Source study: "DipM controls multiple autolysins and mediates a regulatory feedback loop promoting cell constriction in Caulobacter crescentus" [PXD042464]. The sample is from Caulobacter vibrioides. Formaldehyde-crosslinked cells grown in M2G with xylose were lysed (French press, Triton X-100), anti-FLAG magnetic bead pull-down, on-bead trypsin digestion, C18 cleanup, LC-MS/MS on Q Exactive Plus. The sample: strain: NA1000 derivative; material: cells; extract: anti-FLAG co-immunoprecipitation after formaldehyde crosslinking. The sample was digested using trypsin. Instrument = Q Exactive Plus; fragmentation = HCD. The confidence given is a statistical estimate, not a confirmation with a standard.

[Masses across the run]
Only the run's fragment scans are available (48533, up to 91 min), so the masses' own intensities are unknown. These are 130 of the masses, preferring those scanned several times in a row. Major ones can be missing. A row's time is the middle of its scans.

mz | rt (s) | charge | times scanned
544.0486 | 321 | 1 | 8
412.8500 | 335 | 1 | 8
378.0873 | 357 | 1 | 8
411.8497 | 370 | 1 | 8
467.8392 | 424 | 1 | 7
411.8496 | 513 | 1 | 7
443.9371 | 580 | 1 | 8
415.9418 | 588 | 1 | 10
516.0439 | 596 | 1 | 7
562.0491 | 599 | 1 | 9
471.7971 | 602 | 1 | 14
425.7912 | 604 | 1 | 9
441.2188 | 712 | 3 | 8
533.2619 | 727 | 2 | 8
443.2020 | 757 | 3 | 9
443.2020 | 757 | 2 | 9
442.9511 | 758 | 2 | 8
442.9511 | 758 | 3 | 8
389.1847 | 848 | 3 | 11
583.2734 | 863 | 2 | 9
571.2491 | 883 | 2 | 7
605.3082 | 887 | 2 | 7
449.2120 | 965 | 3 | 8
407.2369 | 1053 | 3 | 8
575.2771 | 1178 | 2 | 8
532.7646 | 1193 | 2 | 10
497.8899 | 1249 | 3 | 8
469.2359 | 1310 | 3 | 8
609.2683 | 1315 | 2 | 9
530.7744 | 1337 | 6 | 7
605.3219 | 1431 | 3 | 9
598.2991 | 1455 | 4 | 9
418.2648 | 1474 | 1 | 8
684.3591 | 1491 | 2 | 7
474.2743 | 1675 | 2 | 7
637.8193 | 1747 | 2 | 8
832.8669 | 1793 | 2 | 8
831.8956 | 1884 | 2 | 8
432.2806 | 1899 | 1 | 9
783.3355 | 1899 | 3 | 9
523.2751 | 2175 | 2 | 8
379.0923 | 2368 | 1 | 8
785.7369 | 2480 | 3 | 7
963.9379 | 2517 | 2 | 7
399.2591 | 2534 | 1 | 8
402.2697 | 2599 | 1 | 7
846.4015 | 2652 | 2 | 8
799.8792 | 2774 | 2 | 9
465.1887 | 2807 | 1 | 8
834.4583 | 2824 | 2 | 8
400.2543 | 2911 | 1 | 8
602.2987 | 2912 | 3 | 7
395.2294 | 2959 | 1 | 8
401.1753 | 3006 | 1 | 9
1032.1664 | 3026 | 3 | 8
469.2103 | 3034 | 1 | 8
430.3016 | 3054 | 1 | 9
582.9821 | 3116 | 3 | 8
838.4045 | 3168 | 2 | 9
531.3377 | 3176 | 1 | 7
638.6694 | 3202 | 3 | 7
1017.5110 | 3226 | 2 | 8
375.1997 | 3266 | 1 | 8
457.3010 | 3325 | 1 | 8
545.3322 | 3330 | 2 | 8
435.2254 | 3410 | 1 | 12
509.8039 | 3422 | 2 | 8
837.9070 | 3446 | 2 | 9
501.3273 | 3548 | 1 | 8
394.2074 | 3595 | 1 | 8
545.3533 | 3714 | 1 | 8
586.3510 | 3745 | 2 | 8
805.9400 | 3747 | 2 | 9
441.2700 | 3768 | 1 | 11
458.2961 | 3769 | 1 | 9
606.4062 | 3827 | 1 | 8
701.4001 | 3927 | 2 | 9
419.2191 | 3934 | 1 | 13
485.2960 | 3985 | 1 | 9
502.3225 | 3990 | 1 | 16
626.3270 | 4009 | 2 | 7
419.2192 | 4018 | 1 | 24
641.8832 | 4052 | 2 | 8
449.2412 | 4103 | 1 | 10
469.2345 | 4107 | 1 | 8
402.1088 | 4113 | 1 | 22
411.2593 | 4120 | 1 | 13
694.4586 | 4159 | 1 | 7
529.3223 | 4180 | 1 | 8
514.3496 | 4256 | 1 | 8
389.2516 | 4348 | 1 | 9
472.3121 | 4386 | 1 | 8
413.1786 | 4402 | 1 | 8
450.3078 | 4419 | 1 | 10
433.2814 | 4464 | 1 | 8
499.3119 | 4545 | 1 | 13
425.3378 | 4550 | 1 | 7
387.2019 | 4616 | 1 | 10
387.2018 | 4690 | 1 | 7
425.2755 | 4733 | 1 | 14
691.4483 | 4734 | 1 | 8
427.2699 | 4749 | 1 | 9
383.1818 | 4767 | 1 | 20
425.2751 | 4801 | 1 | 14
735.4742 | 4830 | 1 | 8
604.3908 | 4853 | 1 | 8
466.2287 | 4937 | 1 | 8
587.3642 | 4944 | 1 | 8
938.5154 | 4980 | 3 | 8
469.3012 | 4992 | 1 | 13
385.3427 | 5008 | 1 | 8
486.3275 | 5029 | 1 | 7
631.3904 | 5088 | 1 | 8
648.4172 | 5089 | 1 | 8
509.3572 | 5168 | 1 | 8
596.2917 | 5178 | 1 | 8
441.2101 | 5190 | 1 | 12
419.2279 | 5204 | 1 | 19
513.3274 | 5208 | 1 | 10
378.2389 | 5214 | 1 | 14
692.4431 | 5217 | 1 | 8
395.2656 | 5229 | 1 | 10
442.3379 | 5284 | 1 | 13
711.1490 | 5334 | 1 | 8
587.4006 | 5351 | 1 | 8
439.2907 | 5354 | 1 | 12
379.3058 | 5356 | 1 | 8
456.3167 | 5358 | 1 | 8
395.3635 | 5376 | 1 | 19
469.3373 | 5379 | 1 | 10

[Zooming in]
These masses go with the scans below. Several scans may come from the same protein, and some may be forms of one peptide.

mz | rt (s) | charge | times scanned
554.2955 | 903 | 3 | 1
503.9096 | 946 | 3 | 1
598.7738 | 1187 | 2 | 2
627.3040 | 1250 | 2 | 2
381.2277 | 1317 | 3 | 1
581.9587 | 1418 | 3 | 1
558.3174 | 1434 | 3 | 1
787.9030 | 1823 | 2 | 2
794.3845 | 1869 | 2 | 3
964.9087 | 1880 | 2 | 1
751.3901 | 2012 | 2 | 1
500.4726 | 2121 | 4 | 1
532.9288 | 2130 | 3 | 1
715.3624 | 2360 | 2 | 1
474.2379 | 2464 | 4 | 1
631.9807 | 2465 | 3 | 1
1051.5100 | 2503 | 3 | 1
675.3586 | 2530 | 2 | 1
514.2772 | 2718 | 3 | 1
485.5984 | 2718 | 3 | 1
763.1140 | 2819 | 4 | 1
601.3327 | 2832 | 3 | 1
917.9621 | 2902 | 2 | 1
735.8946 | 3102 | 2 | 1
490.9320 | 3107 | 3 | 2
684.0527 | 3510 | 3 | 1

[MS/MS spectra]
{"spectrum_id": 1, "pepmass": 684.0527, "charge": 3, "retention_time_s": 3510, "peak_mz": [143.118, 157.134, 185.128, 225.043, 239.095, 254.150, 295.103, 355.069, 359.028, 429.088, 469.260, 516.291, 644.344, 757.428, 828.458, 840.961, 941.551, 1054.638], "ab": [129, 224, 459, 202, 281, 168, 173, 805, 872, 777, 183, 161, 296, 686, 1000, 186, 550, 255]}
Putative peptide: ALSVNTNQPALIALQNLNR
Est. probability: 90%
Other possibilities: none
From: Flagellin (fljJ, A0A0H3C8A4)
Interpreted peaks: 828.458 y7 | 757.428 y6 | 941.551 y8 | 185.128 b2 | 644.344 y5 | 1054.638 y9 | 157.134 a2 | 254.150 b3-H2O | 516.291 y4

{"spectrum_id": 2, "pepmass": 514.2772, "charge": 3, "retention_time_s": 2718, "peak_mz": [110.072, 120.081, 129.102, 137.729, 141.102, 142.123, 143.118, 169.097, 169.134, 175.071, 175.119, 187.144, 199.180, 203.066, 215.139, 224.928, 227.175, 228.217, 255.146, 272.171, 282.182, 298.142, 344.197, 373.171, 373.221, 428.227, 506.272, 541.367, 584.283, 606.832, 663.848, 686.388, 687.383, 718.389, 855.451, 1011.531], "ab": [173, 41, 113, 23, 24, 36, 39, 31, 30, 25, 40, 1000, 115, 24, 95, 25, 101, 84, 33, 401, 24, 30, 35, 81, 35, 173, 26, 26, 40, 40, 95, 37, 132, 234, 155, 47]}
Putative peptide: TIDSLGVHGLFEPR
Est. probability: 90%
Other possibilities: none
From: Uncharacterized protein (CCNA_03974, A0A0H3J4A0)
Interpreted peaks: 187.144 a2 | 272.171 y2 | 718.389 y6 | 110.072 imm H | 428.227 y7++ | 855.451 y7 | 663.848 y12++ | 215.139 b2 | 373.171 int(DSLG) | 1011.531 y9 | 120.081 imm F | 175.119 y1 | 255.146 y2-NH3 | 506.272 y9++ | 175.071 int(DS-CO) | 203.066 int(DS)

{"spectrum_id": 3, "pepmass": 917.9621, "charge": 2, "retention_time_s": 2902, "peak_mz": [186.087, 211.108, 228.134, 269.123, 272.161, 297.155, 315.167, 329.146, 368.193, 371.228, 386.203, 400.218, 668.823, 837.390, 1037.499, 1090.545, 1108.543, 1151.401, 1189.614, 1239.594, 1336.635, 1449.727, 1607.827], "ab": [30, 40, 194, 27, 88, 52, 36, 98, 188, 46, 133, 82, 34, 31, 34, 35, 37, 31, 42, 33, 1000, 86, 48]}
Putative peptide: VQSAIPMATVC[+57.0215]EPYIR
Est. probability: 99%
Other possibilities: none
From: Uridylate kinase (pyrH, Q9A705)
Interpreted peaks: 1336.635 y11 | 228.134 b2 | 368.193 b4-H2O | 386.203 b4 | 272.161 int(SAI) | 1449.727 y12 | 400.218 int(QSAI) | 297.155 b3-H2O | 211.108 b2-NH3 | 1108.543 y9 | 315.167 b3 | 1090.545 y9-H2O | 668.823 y11++ | 1037.499 y8 | 1239.594 y10 | 837.390 y6

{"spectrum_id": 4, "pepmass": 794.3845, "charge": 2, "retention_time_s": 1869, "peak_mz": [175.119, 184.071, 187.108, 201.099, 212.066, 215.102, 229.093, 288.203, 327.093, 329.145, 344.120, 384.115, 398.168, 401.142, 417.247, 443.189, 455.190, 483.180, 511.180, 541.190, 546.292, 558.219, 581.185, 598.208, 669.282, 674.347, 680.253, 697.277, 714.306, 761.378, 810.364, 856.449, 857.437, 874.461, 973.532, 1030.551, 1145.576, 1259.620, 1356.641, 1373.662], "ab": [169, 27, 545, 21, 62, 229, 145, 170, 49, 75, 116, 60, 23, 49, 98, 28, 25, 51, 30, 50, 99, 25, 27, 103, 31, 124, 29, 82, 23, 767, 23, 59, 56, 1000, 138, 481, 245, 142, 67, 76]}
Putative peptide: DVNNDGVLSQEELR
Est. probability: 99%
Other possibilities: none
From: EF hand domain protein (CCNA_02838, A0A0H3CBK9)
Interpreted peaks: 874.461 y7 | 761.378 y6 | 187.108 a2 | 1030.551 y9 | 1145.576 y10 | 215.102 b2 | 288.203 y2 | 175.119 y1 | 229.093 int(NN) | 1259.620 y11 | 973.532 y8 | 674.347 y5 | 344.120 int(NND) | 598.208 b6-NH3 | 546.292 y4 | 417.247 y3 | 697.277 b7-NH3 | 1373.662 y12 | 329.145 b3 | 1356.641 y12-NH3 | 856.449 y7-H2O | 857.437 y7-NH3 | 541.190 b5-NH3 | 401.142 int(NNDG) | 443.189 b4 | 558.219 b5 | 810.364 b8-NH3 | 714.306 b7 | 201.099 int(NN-CO)

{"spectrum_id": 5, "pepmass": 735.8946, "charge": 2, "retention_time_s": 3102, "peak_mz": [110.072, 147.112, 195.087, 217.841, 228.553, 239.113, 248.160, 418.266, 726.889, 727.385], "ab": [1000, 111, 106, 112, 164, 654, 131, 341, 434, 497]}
Putative peptide: HTASLESVLDGLTK
Est. probability: 90%
Other possibilities: none
From: Proline--tRNA ligase (proS, B8GWT1)
Interpreted peaks: 110.072 imm H | 239.113 b2 | 727.385 precursor-NH3++ | 726.889 precursor-H2O++ | 418.266 y4 | 248.160 y2 | 147.112 y1

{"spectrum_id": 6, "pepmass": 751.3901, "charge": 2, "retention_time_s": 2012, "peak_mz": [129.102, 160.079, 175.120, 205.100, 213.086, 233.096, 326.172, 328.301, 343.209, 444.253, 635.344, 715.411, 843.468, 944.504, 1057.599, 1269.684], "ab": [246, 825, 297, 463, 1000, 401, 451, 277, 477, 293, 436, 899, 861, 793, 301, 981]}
Putative peptide: MTPDLTQSAITPAR
Est. probability: 99%
Other possibilities: none
From: Sulfate adenylyltransferase subunit 2 (cysD, Q9A881)
Interpreted peaks: 213.086 int(PD) | 1269.684 y12 | 715.411 y7 | 843.468 y8 | 343.209 y3 | 205.100 a2 | 326.172 int(PDL) | 635.344 y12++ | 233.096 b2 | 1057.599 y10 | 175.120 y1 | 444.253 y4

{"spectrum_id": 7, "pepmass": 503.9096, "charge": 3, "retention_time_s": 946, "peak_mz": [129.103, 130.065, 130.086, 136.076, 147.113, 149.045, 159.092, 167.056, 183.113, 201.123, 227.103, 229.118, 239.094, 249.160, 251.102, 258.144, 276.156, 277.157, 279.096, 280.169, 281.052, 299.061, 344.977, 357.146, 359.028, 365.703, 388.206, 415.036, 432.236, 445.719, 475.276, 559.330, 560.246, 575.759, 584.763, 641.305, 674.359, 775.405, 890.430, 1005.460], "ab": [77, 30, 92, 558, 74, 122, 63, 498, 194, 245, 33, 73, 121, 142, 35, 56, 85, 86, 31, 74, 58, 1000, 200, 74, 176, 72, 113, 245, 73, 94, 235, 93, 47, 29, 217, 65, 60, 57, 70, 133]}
Putative peptide: EVLYDDTDARGGAK
Est. probability: 99%
Other possibilities: none
From: Proline--tRNA ligase (proS, B8GWT1)
Interpreted peaks: 136.076 imm Y | 201.123 a2 | 584.763 y11++ | 1005.460 y10 | 388.206 y8++ | 445.719 y9++ | 559.330 y6 | 130.086 y1-NH3 | 129.103 y1-H2O | 147.113 y1 | 280.169 y6++ | 229.118 b2 | 890.430 y9 | 641.305 y12++ | 674.359 y7 | 775.405 y8 | 258.144 y3-NH3 | 575.759 y11-H2O++

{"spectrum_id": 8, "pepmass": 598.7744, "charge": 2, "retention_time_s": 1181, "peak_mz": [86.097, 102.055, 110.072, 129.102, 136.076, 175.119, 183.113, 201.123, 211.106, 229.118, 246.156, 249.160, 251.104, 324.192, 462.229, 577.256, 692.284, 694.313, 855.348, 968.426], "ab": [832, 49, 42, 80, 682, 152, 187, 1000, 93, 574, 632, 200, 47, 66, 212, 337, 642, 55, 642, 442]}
Compared with scan 7, this peptide measures about 313.17 Da lighter. The peaks in common include that scan's b2. Moved by the same mass: scan 7's y6 to 246.156 (y2 here), y8 to 462.229 (y4 here), y9 to 577.256 (y5 here), y10 to 692.284 (y6 here).
Putative peptide: EVLYDDTDAR
Est. probability: 99%
Other possibilities: none
From: Proline--tRNA ligase (proS, B8GWT1)
Interpreted peaks: 201.123 a2 | 86.097 imm L/I | 136.076 imm Y | 692.284 y6 | 855.348 y7 | 246.156 y2 | 229.118 b2 | 968.426 y8 | 577.256 y5 | 462.229 y4 | 175.119 y1 | 211.106 b2-H2O | 324.192 b3-H2O | 102.055 a1

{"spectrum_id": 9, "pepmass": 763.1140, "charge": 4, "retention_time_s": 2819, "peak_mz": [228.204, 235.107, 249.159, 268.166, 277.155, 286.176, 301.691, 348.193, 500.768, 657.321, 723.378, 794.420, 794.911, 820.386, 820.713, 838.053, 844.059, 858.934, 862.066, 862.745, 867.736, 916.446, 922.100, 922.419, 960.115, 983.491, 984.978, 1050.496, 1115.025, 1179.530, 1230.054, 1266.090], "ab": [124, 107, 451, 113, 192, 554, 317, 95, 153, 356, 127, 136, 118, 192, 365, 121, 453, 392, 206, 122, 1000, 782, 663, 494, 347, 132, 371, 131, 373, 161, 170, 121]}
Putative peptide: TALYAATEEMHDEAAFNALPEGDRLSAR
Est. probability: 99%
Other possibilities: none
From: Proline--tRNA ligase (proS, B8GWT1)
Interpreted peaks: 867.736 y24+++ | 916.446 y17++ | 922.100 y25+++ | 286.176 b3 | 844.059 y23+++ | 249.159 int(LY-CO) | 858.934 y16++ | 1115.025 y20++ | 984.978 y18++ | 820.713 y22+++ iso1 | 301.691 y5++ | 277.155 int(LY) | 820.386 y22+++ | 1230.054 y22++ | 1179.530 y21++ | 500.768 y9++ | 794.420 y15++ | 983.491 y9-NH3 | 1050.496 y19++ | 723.378 y13++ | 268.166 b3-H2O | 235.107 int(YA) | 348.193 int(ALY)

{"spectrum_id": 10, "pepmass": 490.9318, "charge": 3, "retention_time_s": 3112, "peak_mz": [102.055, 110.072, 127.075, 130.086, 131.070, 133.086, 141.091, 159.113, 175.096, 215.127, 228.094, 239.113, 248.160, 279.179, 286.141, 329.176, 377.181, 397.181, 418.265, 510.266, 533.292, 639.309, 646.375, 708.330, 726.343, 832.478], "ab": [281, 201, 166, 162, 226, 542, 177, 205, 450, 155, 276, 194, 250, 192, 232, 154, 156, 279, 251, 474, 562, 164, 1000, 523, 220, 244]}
The same neutral mass as scan 5, in a different charge state and at about the same time. The peaks in common include that scan's b2, y2 and y4.
Putative peptide: HTASLESVLDGLTK
Est. probability: 99%
Other possibilities: none
From: Proline--tRNA ligase (proS, B8GWT1)
Interpreted peaks: 646.375 y6 | 533.292 y5 | 708.330 b7-H2O | 510.266 b5 | 102.055 imm E | 397.181 b4 | 418.265 y4 | 248.160 y2 | 832.478 y8 | 286.141 int(LDG) | 726.343 b7 | 110.072 imm H | 239.113 b2 | 639.309 b6 | 130.086 y1-NH3

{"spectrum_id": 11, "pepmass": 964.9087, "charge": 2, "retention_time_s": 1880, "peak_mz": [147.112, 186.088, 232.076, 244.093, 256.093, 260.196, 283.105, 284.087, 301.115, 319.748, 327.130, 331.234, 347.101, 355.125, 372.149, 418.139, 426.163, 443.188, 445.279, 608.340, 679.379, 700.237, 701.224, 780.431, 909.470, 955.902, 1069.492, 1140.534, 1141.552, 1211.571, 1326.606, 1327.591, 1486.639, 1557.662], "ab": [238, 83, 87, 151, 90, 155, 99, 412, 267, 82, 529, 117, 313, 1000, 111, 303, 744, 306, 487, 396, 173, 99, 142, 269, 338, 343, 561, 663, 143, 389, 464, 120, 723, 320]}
Putative peptide: QGDAAC[+57.0215]DAAC[+57.0215]ETAYNALK
Est. probability: 99%
Other possibilities: none
From: Proline--tRNA ligase (proS, B8GWT1)
Interpreted peaks: 355.125 b4-NH3 | 426.163 b5-NH3 | 1486.639 y13 | 1140.534 y10 | 1069.492 y9 | 445.279 y4 | 1326.606 y12 | 284.087 b3-NH3 | 608.340 y5 | 1211.571 y11 | 955.902 precursor-H2O++ | 909.470 y8 | 1557.662 y14 | 347.101 int(AC[+57.0215]D) | 443.188 b5 | 418.139 int(DAAC[+57.0215]) | 780.431 y7 | 301.115 b3 | 147.112 y1 | 679.379 y6 | 260.196 y2 | 244.093 int(GDA) | 701.224 b7-NH3 | 331.234 y3 | 372.149 b4 | 700.237 b7-H2O | 283.105 b3-H2O | 232.076 int(AC[+57.0215]) | 186.088 b2

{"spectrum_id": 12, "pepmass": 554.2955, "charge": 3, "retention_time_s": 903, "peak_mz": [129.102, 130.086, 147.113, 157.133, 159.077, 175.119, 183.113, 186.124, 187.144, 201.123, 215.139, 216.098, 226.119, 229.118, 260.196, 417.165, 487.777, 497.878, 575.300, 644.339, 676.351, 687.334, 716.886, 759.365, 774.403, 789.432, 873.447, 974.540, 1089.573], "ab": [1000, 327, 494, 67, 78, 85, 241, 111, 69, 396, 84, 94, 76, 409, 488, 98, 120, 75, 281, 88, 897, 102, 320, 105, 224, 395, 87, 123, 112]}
Putative peptide: LDTNKDGKITGEELK
Est. probability: 99%
Other possibilities: none
From: EF hand domain protein (CCNA_02838, A0A0H3CBK9)
Interpreted peaks: 129.102 y1-H2O | 676.351 y6 | 147.113 y1 | 260.196 y2 | 229.118 b2 | 201.123 a2 | 789.432 y7 | 130.086 y1-NH3 | 716.886 y13++ | 575.300 y5 | 774.403 y14++ | 974.540 y9 | 487.777 y9++ | 1089.573 y10 | 186.124 int(GK) | 687.334 b6 | 216.098 int(TN) | 215.139 int(IT) | 159.077 int(TG) | 187.144 int(IT-CO)

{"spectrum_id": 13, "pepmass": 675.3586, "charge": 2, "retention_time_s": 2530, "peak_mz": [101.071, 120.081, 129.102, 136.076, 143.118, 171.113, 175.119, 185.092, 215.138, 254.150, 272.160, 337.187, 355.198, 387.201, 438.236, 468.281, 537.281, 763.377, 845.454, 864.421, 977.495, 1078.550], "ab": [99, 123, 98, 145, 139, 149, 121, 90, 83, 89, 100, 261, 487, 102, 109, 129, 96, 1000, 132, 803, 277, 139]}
Putative peptide: GLTTITPESFAGR
Est. probability: 99%
Other possibilities: none
From: DNA topoisomerase 4 subunit B (parE, O54479)
Interpreted peaks: 763.377 y7 | 864.421 y8 | 355.198 b4-H2O | 977.495 y9 | 171.113 b2 | 1078.550 y10 | 143.118 a2 | 468.281 b5-H2O | 120.081 imm F | 175.119 y1 | 272.160 b3 | 537.281 y5 | 254.150 b3-H2O | 215.138 int(LT)

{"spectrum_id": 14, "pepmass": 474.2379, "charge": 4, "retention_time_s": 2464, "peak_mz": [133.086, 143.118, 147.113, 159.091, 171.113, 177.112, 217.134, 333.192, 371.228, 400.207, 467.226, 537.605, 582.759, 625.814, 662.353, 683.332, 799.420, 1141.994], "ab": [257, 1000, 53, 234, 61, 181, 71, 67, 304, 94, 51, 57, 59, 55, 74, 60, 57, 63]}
Putative peptide: GINPFDHGSAVHTDLWK
Est. probability: 90%
Other possibilities: none
From: Sulfate adenylyltransferase subunit 2 (cysD, Q9A881)
Interpreted peaks: 143.118 a2 | 159.091 imm W | 400.207 y6++ | 662.353 y5 | 333.192 y2 | 171.113 b2 | 683.332 y12++ | 799.420 y6 | 625.814 y11++ | 147.113 y1 | 467.226 int(HTDL)

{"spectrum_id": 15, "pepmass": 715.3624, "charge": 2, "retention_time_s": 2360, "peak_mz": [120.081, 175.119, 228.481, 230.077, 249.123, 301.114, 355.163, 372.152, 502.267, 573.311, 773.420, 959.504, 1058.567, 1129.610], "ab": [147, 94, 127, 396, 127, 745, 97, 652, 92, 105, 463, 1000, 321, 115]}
Putative peptide: DNAAVWSIAQAQR
Est. probability: 99%
Other possibilities: none
From: Flagellin (fljJ, A0A0H3C8A4)
Interpreted peaks: 959.504 y8 | 301.114 b3 | 372.152 b4 | 773.420 y7 | 230.077 b2 | 1058.567 y9 | 1129.610 y10 | 573.311 y5 | 175.119 y1 | 502.267 y4

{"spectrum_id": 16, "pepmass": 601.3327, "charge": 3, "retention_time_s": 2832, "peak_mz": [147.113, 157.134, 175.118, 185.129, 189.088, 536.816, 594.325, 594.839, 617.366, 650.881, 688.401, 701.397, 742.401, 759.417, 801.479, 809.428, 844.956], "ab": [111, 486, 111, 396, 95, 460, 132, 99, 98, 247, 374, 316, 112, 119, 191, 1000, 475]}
Putative peptide: LASETLDLSLPAPYRR
Est. probability: 99%
Other possibilities: none
From: Phenylalanine--tRNA ligase alpha subunit (pheS, B8H307)
Interpreted peaks: 809.428 y14++ | 157.134 a2 | 844.956 y15++ | 536.816 y9++ | 185.129 b2 | 701.397 y12++ | 650.881 y11++ | 594.325 y10++ | 759.417 y6 | 742.401 y6-NH3 | 175.118 y1

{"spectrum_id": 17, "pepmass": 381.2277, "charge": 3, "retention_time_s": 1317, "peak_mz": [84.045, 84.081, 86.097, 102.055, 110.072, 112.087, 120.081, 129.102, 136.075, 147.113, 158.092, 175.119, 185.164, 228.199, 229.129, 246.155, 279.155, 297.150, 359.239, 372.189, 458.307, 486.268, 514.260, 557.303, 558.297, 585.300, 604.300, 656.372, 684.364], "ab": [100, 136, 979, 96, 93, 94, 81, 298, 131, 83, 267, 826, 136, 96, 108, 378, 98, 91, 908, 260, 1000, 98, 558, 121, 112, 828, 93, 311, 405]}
Putative peptide: LRDEAVVLAR
Est. probability: 99%
Other possibilities: none
From: Putative acyl-CoA synthetase CCNA_01223 (CCNA_01223, A0A0H3C605)
Interpreted peaks: 458.307 y4 | 86.097 imm L/I | 359.239 y3 | 585.300 b5 | 175.119 y1 | 514.260 b4 | 684.364 b6 | 246.155 y2 | 656.372 a6 | 158.092 y1-NH3 | 557.303 a5 | 229.129 y2-NH3 | 84.045 imm E-H2O | 486.268 a4 | 102.055 imm E | 112.087 imm R-NH3

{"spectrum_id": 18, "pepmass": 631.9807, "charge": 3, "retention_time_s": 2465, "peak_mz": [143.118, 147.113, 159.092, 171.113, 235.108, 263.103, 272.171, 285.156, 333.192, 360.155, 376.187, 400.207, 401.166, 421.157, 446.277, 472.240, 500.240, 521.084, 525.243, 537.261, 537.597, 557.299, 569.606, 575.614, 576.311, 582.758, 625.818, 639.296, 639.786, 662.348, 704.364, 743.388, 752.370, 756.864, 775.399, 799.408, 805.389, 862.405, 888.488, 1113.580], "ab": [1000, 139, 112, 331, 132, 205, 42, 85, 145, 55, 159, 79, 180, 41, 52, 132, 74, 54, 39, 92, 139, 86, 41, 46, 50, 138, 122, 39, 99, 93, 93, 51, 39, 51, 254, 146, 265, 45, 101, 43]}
The same neutral mass as scan 14, at another charge and at about the same time. The peaks in common include scan 14's b2, y1, y2, y5, y6, y6++ and y11++.
Putative peptide: GINPFDHGSAVHTDLWK
Est. probability: 99%
Other possibilities: none
From: Sulfate adenylyltransferase subunit 2 (cysD, Q9A881)
Interpreted peaks: 143.118 a2 | 171.113 b2 | 805.389 y14++ | 799.408 y6 | 333.192 y2 | 147.113 y1 | 537.597 y14+++ iso1 | 625.818 y11++ | 159.092 imm W | 662.348 y5 | 537.261 y14+++ | 285.156 b3 | 400.207 y6++ | 360.155 int(PFD) | 446.277 y3 | 756.864 y13++ | 862.405 y15++ | 1113.580 y10
Likely interfering peptide: DFLIAQGVSSAR (2+, m/z 632.34): 263.103 b2 | 376.187 b3 | 576.311 y6 | 704.364 y7 | 888.488 y9

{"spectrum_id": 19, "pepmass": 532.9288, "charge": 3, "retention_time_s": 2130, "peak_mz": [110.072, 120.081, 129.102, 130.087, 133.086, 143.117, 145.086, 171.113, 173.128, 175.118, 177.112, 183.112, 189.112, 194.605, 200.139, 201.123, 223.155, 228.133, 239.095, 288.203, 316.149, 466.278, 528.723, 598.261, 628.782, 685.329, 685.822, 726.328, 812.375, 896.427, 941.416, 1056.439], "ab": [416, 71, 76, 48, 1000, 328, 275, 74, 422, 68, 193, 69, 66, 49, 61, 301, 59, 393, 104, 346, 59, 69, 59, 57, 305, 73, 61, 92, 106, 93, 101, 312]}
Putative peptide: GGLLSLDEAC[+57.0215]DRYK
Est. probability: 90%
Other possibilities: none
From: CtrA inhibitory protein SciP (sciP, A0A0H3C507)
Interpreted peaks: 228.133 b3 | 1056.439 y8 | 628.782 y10++ | 812.375 y6 | 941.416 y7 | 129.102 y1-H2O | 685.329 y11++ | 466.278 y3 | 200.139 a3 | 528.723 y8++ | 316.149 int(SLD) | 130.087 y1-NH3

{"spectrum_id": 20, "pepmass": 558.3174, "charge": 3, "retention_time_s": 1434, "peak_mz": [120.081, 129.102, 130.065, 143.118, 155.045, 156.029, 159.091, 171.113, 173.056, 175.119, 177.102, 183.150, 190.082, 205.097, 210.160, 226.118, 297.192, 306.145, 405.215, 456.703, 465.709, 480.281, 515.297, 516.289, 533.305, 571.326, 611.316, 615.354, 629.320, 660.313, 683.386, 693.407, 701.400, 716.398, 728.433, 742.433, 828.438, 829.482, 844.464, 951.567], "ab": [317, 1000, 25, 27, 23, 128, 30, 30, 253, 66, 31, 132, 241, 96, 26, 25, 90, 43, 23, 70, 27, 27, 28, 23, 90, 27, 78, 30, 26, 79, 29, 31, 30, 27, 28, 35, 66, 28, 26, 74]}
Putative peptide: none found

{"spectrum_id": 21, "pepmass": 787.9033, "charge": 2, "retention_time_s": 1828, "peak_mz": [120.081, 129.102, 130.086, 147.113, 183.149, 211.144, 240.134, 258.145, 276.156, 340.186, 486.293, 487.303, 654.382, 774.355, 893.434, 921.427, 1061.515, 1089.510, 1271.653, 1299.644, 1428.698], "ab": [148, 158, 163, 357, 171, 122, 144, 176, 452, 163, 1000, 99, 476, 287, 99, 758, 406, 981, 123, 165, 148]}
Putative peptide: [+57.0215]-C[+57.0215]KVNSGAFPAPIEK
Est. probability: 25%
Other possibilities: C[+57.0215]K[+57.0215]VNSGAFPAPIEK (confidence 10%)
The fragments leave the site open.
Interpreted peaks under the best match: 486.293 y4 | 1089.510 b10 | 921.427 b8 | 654.382 y6 | 276.156 y2 | 1061.515 a10 | 147.113 y1 | 774.355 b7 | 258.145 y2-H2O | 183.149 int(PI-CO) | 1299.644 b12 | 130.086 y1-NH3 | 340.186 int(PIE) | 129.102 y1-H2O | 1428.698 b13 | 120.081 imm F | 1271.653 a12 | 211.144 int(PI) | 893.434 a8

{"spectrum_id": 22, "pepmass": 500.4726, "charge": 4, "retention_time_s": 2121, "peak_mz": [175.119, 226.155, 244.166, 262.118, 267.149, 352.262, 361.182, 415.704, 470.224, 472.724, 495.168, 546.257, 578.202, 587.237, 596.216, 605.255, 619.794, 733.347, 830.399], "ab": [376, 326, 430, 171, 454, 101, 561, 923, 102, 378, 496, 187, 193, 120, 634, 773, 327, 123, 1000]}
Putative peptide: EMHDTFFFNPKEDGER
Est. probability: 99%
Other possibilities: none
From: Phenylalanine--tRNA ligase alpha subunit (pheS, B8H307)
Interpreted peaks: 830.399 y7 | 415.704 y7++ | 605.255 y5 | 596.216 b5-H2O | 361.182 y3 | 495.168 b4-H2O | 472.724 y8++ | 175.119 y1 | 619.794 y10++ | 226.155 int(PK) | 546.257 y9++ | 262.118 int(FN) | 733.347 y6 | 587.237 y5-H2O | 470.224 int(PKED)

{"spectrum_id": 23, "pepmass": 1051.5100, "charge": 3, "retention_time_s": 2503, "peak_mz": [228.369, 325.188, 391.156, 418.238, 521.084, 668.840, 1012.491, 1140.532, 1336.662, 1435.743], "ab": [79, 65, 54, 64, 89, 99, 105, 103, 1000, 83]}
Putative peptide: YSEPMKATVQGPDGQQVPVQMGSYGVGVSR
Est. probability: 60%
Other possibilities: none
From: Proline--tRNA ligase (proS, B8GWT1), if the peptide is right
Interpreted peaks: 1336.662 y13 | 1012.491 y10 | 1140.532 y11 | 668.840 y13++ | 1435.743 y14 | 325.188 int(QVP) | 418.238 y4

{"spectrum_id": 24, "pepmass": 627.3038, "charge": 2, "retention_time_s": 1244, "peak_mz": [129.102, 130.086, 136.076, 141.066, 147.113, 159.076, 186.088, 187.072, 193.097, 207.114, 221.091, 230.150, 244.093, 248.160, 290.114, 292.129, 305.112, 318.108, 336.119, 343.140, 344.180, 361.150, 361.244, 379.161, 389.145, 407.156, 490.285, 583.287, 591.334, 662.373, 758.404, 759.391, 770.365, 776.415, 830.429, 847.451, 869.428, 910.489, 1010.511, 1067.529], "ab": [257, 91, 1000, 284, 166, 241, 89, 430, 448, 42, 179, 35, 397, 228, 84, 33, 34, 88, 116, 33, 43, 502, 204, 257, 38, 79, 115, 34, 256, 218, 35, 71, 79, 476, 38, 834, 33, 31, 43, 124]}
Putative peptide: ADGYANATELTK
Est. probability: 99%
Other possibilities: none
From: Methylenetetrahydrofolate reductase (CCNA_02224, A0A0H3C9A8)
Interpreted peaks: 136.076 imm Y | 847.451 y8 | 776.415 y7 | 193.097 int(GY-CO) | 187.072 b2 | 244.093 b3 | 379.161 a4 | 129.102 y1-H2O | 591.334 y5 | 159.076 a2 | 248.160 y2 | 662.373 y6 | 361.244 y3 | 221.091 int(GY) | 147.113 y1 | 1067.529 y10 | 336.119 int(DGY) | 490.285 y4 | 130.086 y1-NH3 | 186.088 int(AN) | 407.156 b4 | 759.391 y7-NH3 | 344.180 int(TEL) | 1010.511 y9 | 389.145 b4-H2O | 830.429 y8-NH3 | 230.150 y2-H2O | 758.404 y7-H2O | 292.129 int(GYA)

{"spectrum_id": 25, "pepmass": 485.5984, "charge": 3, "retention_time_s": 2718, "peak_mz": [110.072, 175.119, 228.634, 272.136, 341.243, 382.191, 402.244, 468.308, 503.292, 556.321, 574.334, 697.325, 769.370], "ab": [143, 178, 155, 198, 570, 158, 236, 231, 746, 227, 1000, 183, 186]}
Putative peptide: LMHISDALATLNR
Est. probability: 99%
Other possibilities: none
From: UPF0246 protein CCNA_03496 (CCNA_03496, B8H5B6)
Interpreted peaks: 574.334 y5 | 503.292 y4 | 402.244 y3 | 556.321 y5-H2O | 272.136 y2-NH3 | 697.325 b6 | 175.119 y1 | 382.191 b3 | 110.072 imm H

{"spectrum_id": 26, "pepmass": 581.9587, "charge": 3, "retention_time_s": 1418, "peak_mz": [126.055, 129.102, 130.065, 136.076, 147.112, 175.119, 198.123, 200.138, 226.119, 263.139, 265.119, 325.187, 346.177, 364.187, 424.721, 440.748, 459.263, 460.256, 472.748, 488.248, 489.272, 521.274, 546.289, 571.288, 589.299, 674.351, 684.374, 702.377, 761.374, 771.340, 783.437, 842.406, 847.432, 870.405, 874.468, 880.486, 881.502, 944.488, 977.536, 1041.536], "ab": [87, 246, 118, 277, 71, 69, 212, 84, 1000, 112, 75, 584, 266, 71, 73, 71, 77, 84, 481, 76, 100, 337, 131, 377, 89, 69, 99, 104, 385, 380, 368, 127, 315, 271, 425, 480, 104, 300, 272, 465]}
Compared with scan 4, the neutral mass is about 156.10 Da heavier. Recurring here: scan 4's y1, y4, y5, y6 and y7. Moved by the same mass: scan 4's b7 to 870.405 (b8 here).
Putative peptide: RDVNNDGVLSQEELR
Est. probability: 90%
Other possibilities: none
From: EF hand domain protein (CCNA_02838, A0A0H3CBK9)
Interpreted peaks: 874.468 y7 | 761.374 y6 | 771.340 b7 | 870.405 b8 | 546.289 y4 | 175.119 y1 | 674.351 y5

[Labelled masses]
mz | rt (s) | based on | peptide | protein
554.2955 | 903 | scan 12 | LDTNKDGKITGEELK | EF hand domain protein (A0A0H3CBK9)
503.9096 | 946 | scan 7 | EVLYDDTDARGGAK | proS
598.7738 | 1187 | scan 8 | EVLYDDTDAR | proS
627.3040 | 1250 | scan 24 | ADGYANATELTK | Methylenetetrahydrofolate reductase (A0A0H3C9A8)
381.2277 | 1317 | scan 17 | LRDEAVVLAR | CCNA_01223
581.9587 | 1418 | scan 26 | RDVNNDGVLSQEELR | EF hand domain protein (A0A0H3CBK9)
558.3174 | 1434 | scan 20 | unknown | -
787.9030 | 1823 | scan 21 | [+57.0215]-C[+57.0215]KVNSGAFPAPIEK (only a guess) | -
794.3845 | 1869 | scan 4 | DVNNDGVLSQEELR | EF hand domain protein (A0A0H3CBK9)
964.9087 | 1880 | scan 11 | QGDAAC[+57.0215]DAAC[+57.0215]ETAYNALK | proS
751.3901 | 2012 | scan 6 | MTPDLTQSAITPAR | cysD
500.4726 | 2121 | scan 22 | EMHDTFFFNPKEDGER | pheS
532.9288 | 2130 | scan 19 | GGLLSLDEAC[+57.0215]DRYK | sciP
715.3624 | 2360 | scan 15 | DNAAVWSIAQAQR | fljJ
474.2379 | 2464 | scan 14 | GINPFDHGSAVHTDLWK | cysD
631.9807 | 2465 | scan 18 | GINPFDHGSAVHTDLWK | cysD
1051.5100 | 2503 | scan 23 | YSEPMKATVQGPDGQQVPVQMGSYGVGVSR (uncertain) | proS, if the peptide is right
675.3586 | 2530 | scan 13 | GLTTITPESFAGR | parE
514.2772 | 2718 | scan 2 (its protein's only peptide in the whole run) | TIDSLGVHGLFEPR | Uncharacterized protein (A0A0H3J4A0) (rests on one peptide)
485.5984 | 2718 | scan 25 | LMHISDALATLNR | CCNA_03496
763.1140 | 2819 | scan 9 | TALYAATEEMHDEAAFNALPEGDRLSAR | proS
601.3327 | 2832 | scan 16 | LASETLDLSLPAPYRR | pheS
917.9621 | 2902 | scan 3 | VQSAIPMATVC[+57.0215]EPYIR | pyrH
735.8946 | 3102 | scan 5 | HTASLESVLDGLTK | proS
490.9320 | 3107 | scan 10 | HTASLESVLDGLTK | proS
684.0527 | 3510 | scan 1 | ALSVNTNQPALIALQNLNR | fljJ

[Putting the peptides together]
- Scans 1 and 15: 2 peptides of Flagellin (fljJ, A0A0H3C8A4). These scans cover residues 2-20 and 43-55 of its 278 residues.
- Scans 4, 12 and 26: 3 peptides of EF hand domain protein (CCNA_02838, A0A0H3CBK9). These scans cover residues 44-58 and 109-123 of its 133 residues.
- Scans 5, 7, 8, 9, 10 and 11: 5 peptides of Proline--tRNA ligase (proS, B8GWT1). These scans cover residues 252-279, 355-372, 377-390 and 426-439 of its 443 residues. Scan 23 may belong here too.
- Scans 6, 14 and 18: 2 peptides of Sulfate adenylyltransferase subunit 2 (cysD, Q9A881). These scans cover residues 1-14 and 108-124 of its 311 residues.
- Scans 16 and 22: 2 peptides of Phenylalanine--tRNA ligase alpha subunit (pheS, B8H307). These scans cover residues 87-102 and 153-168 of its 357 residues.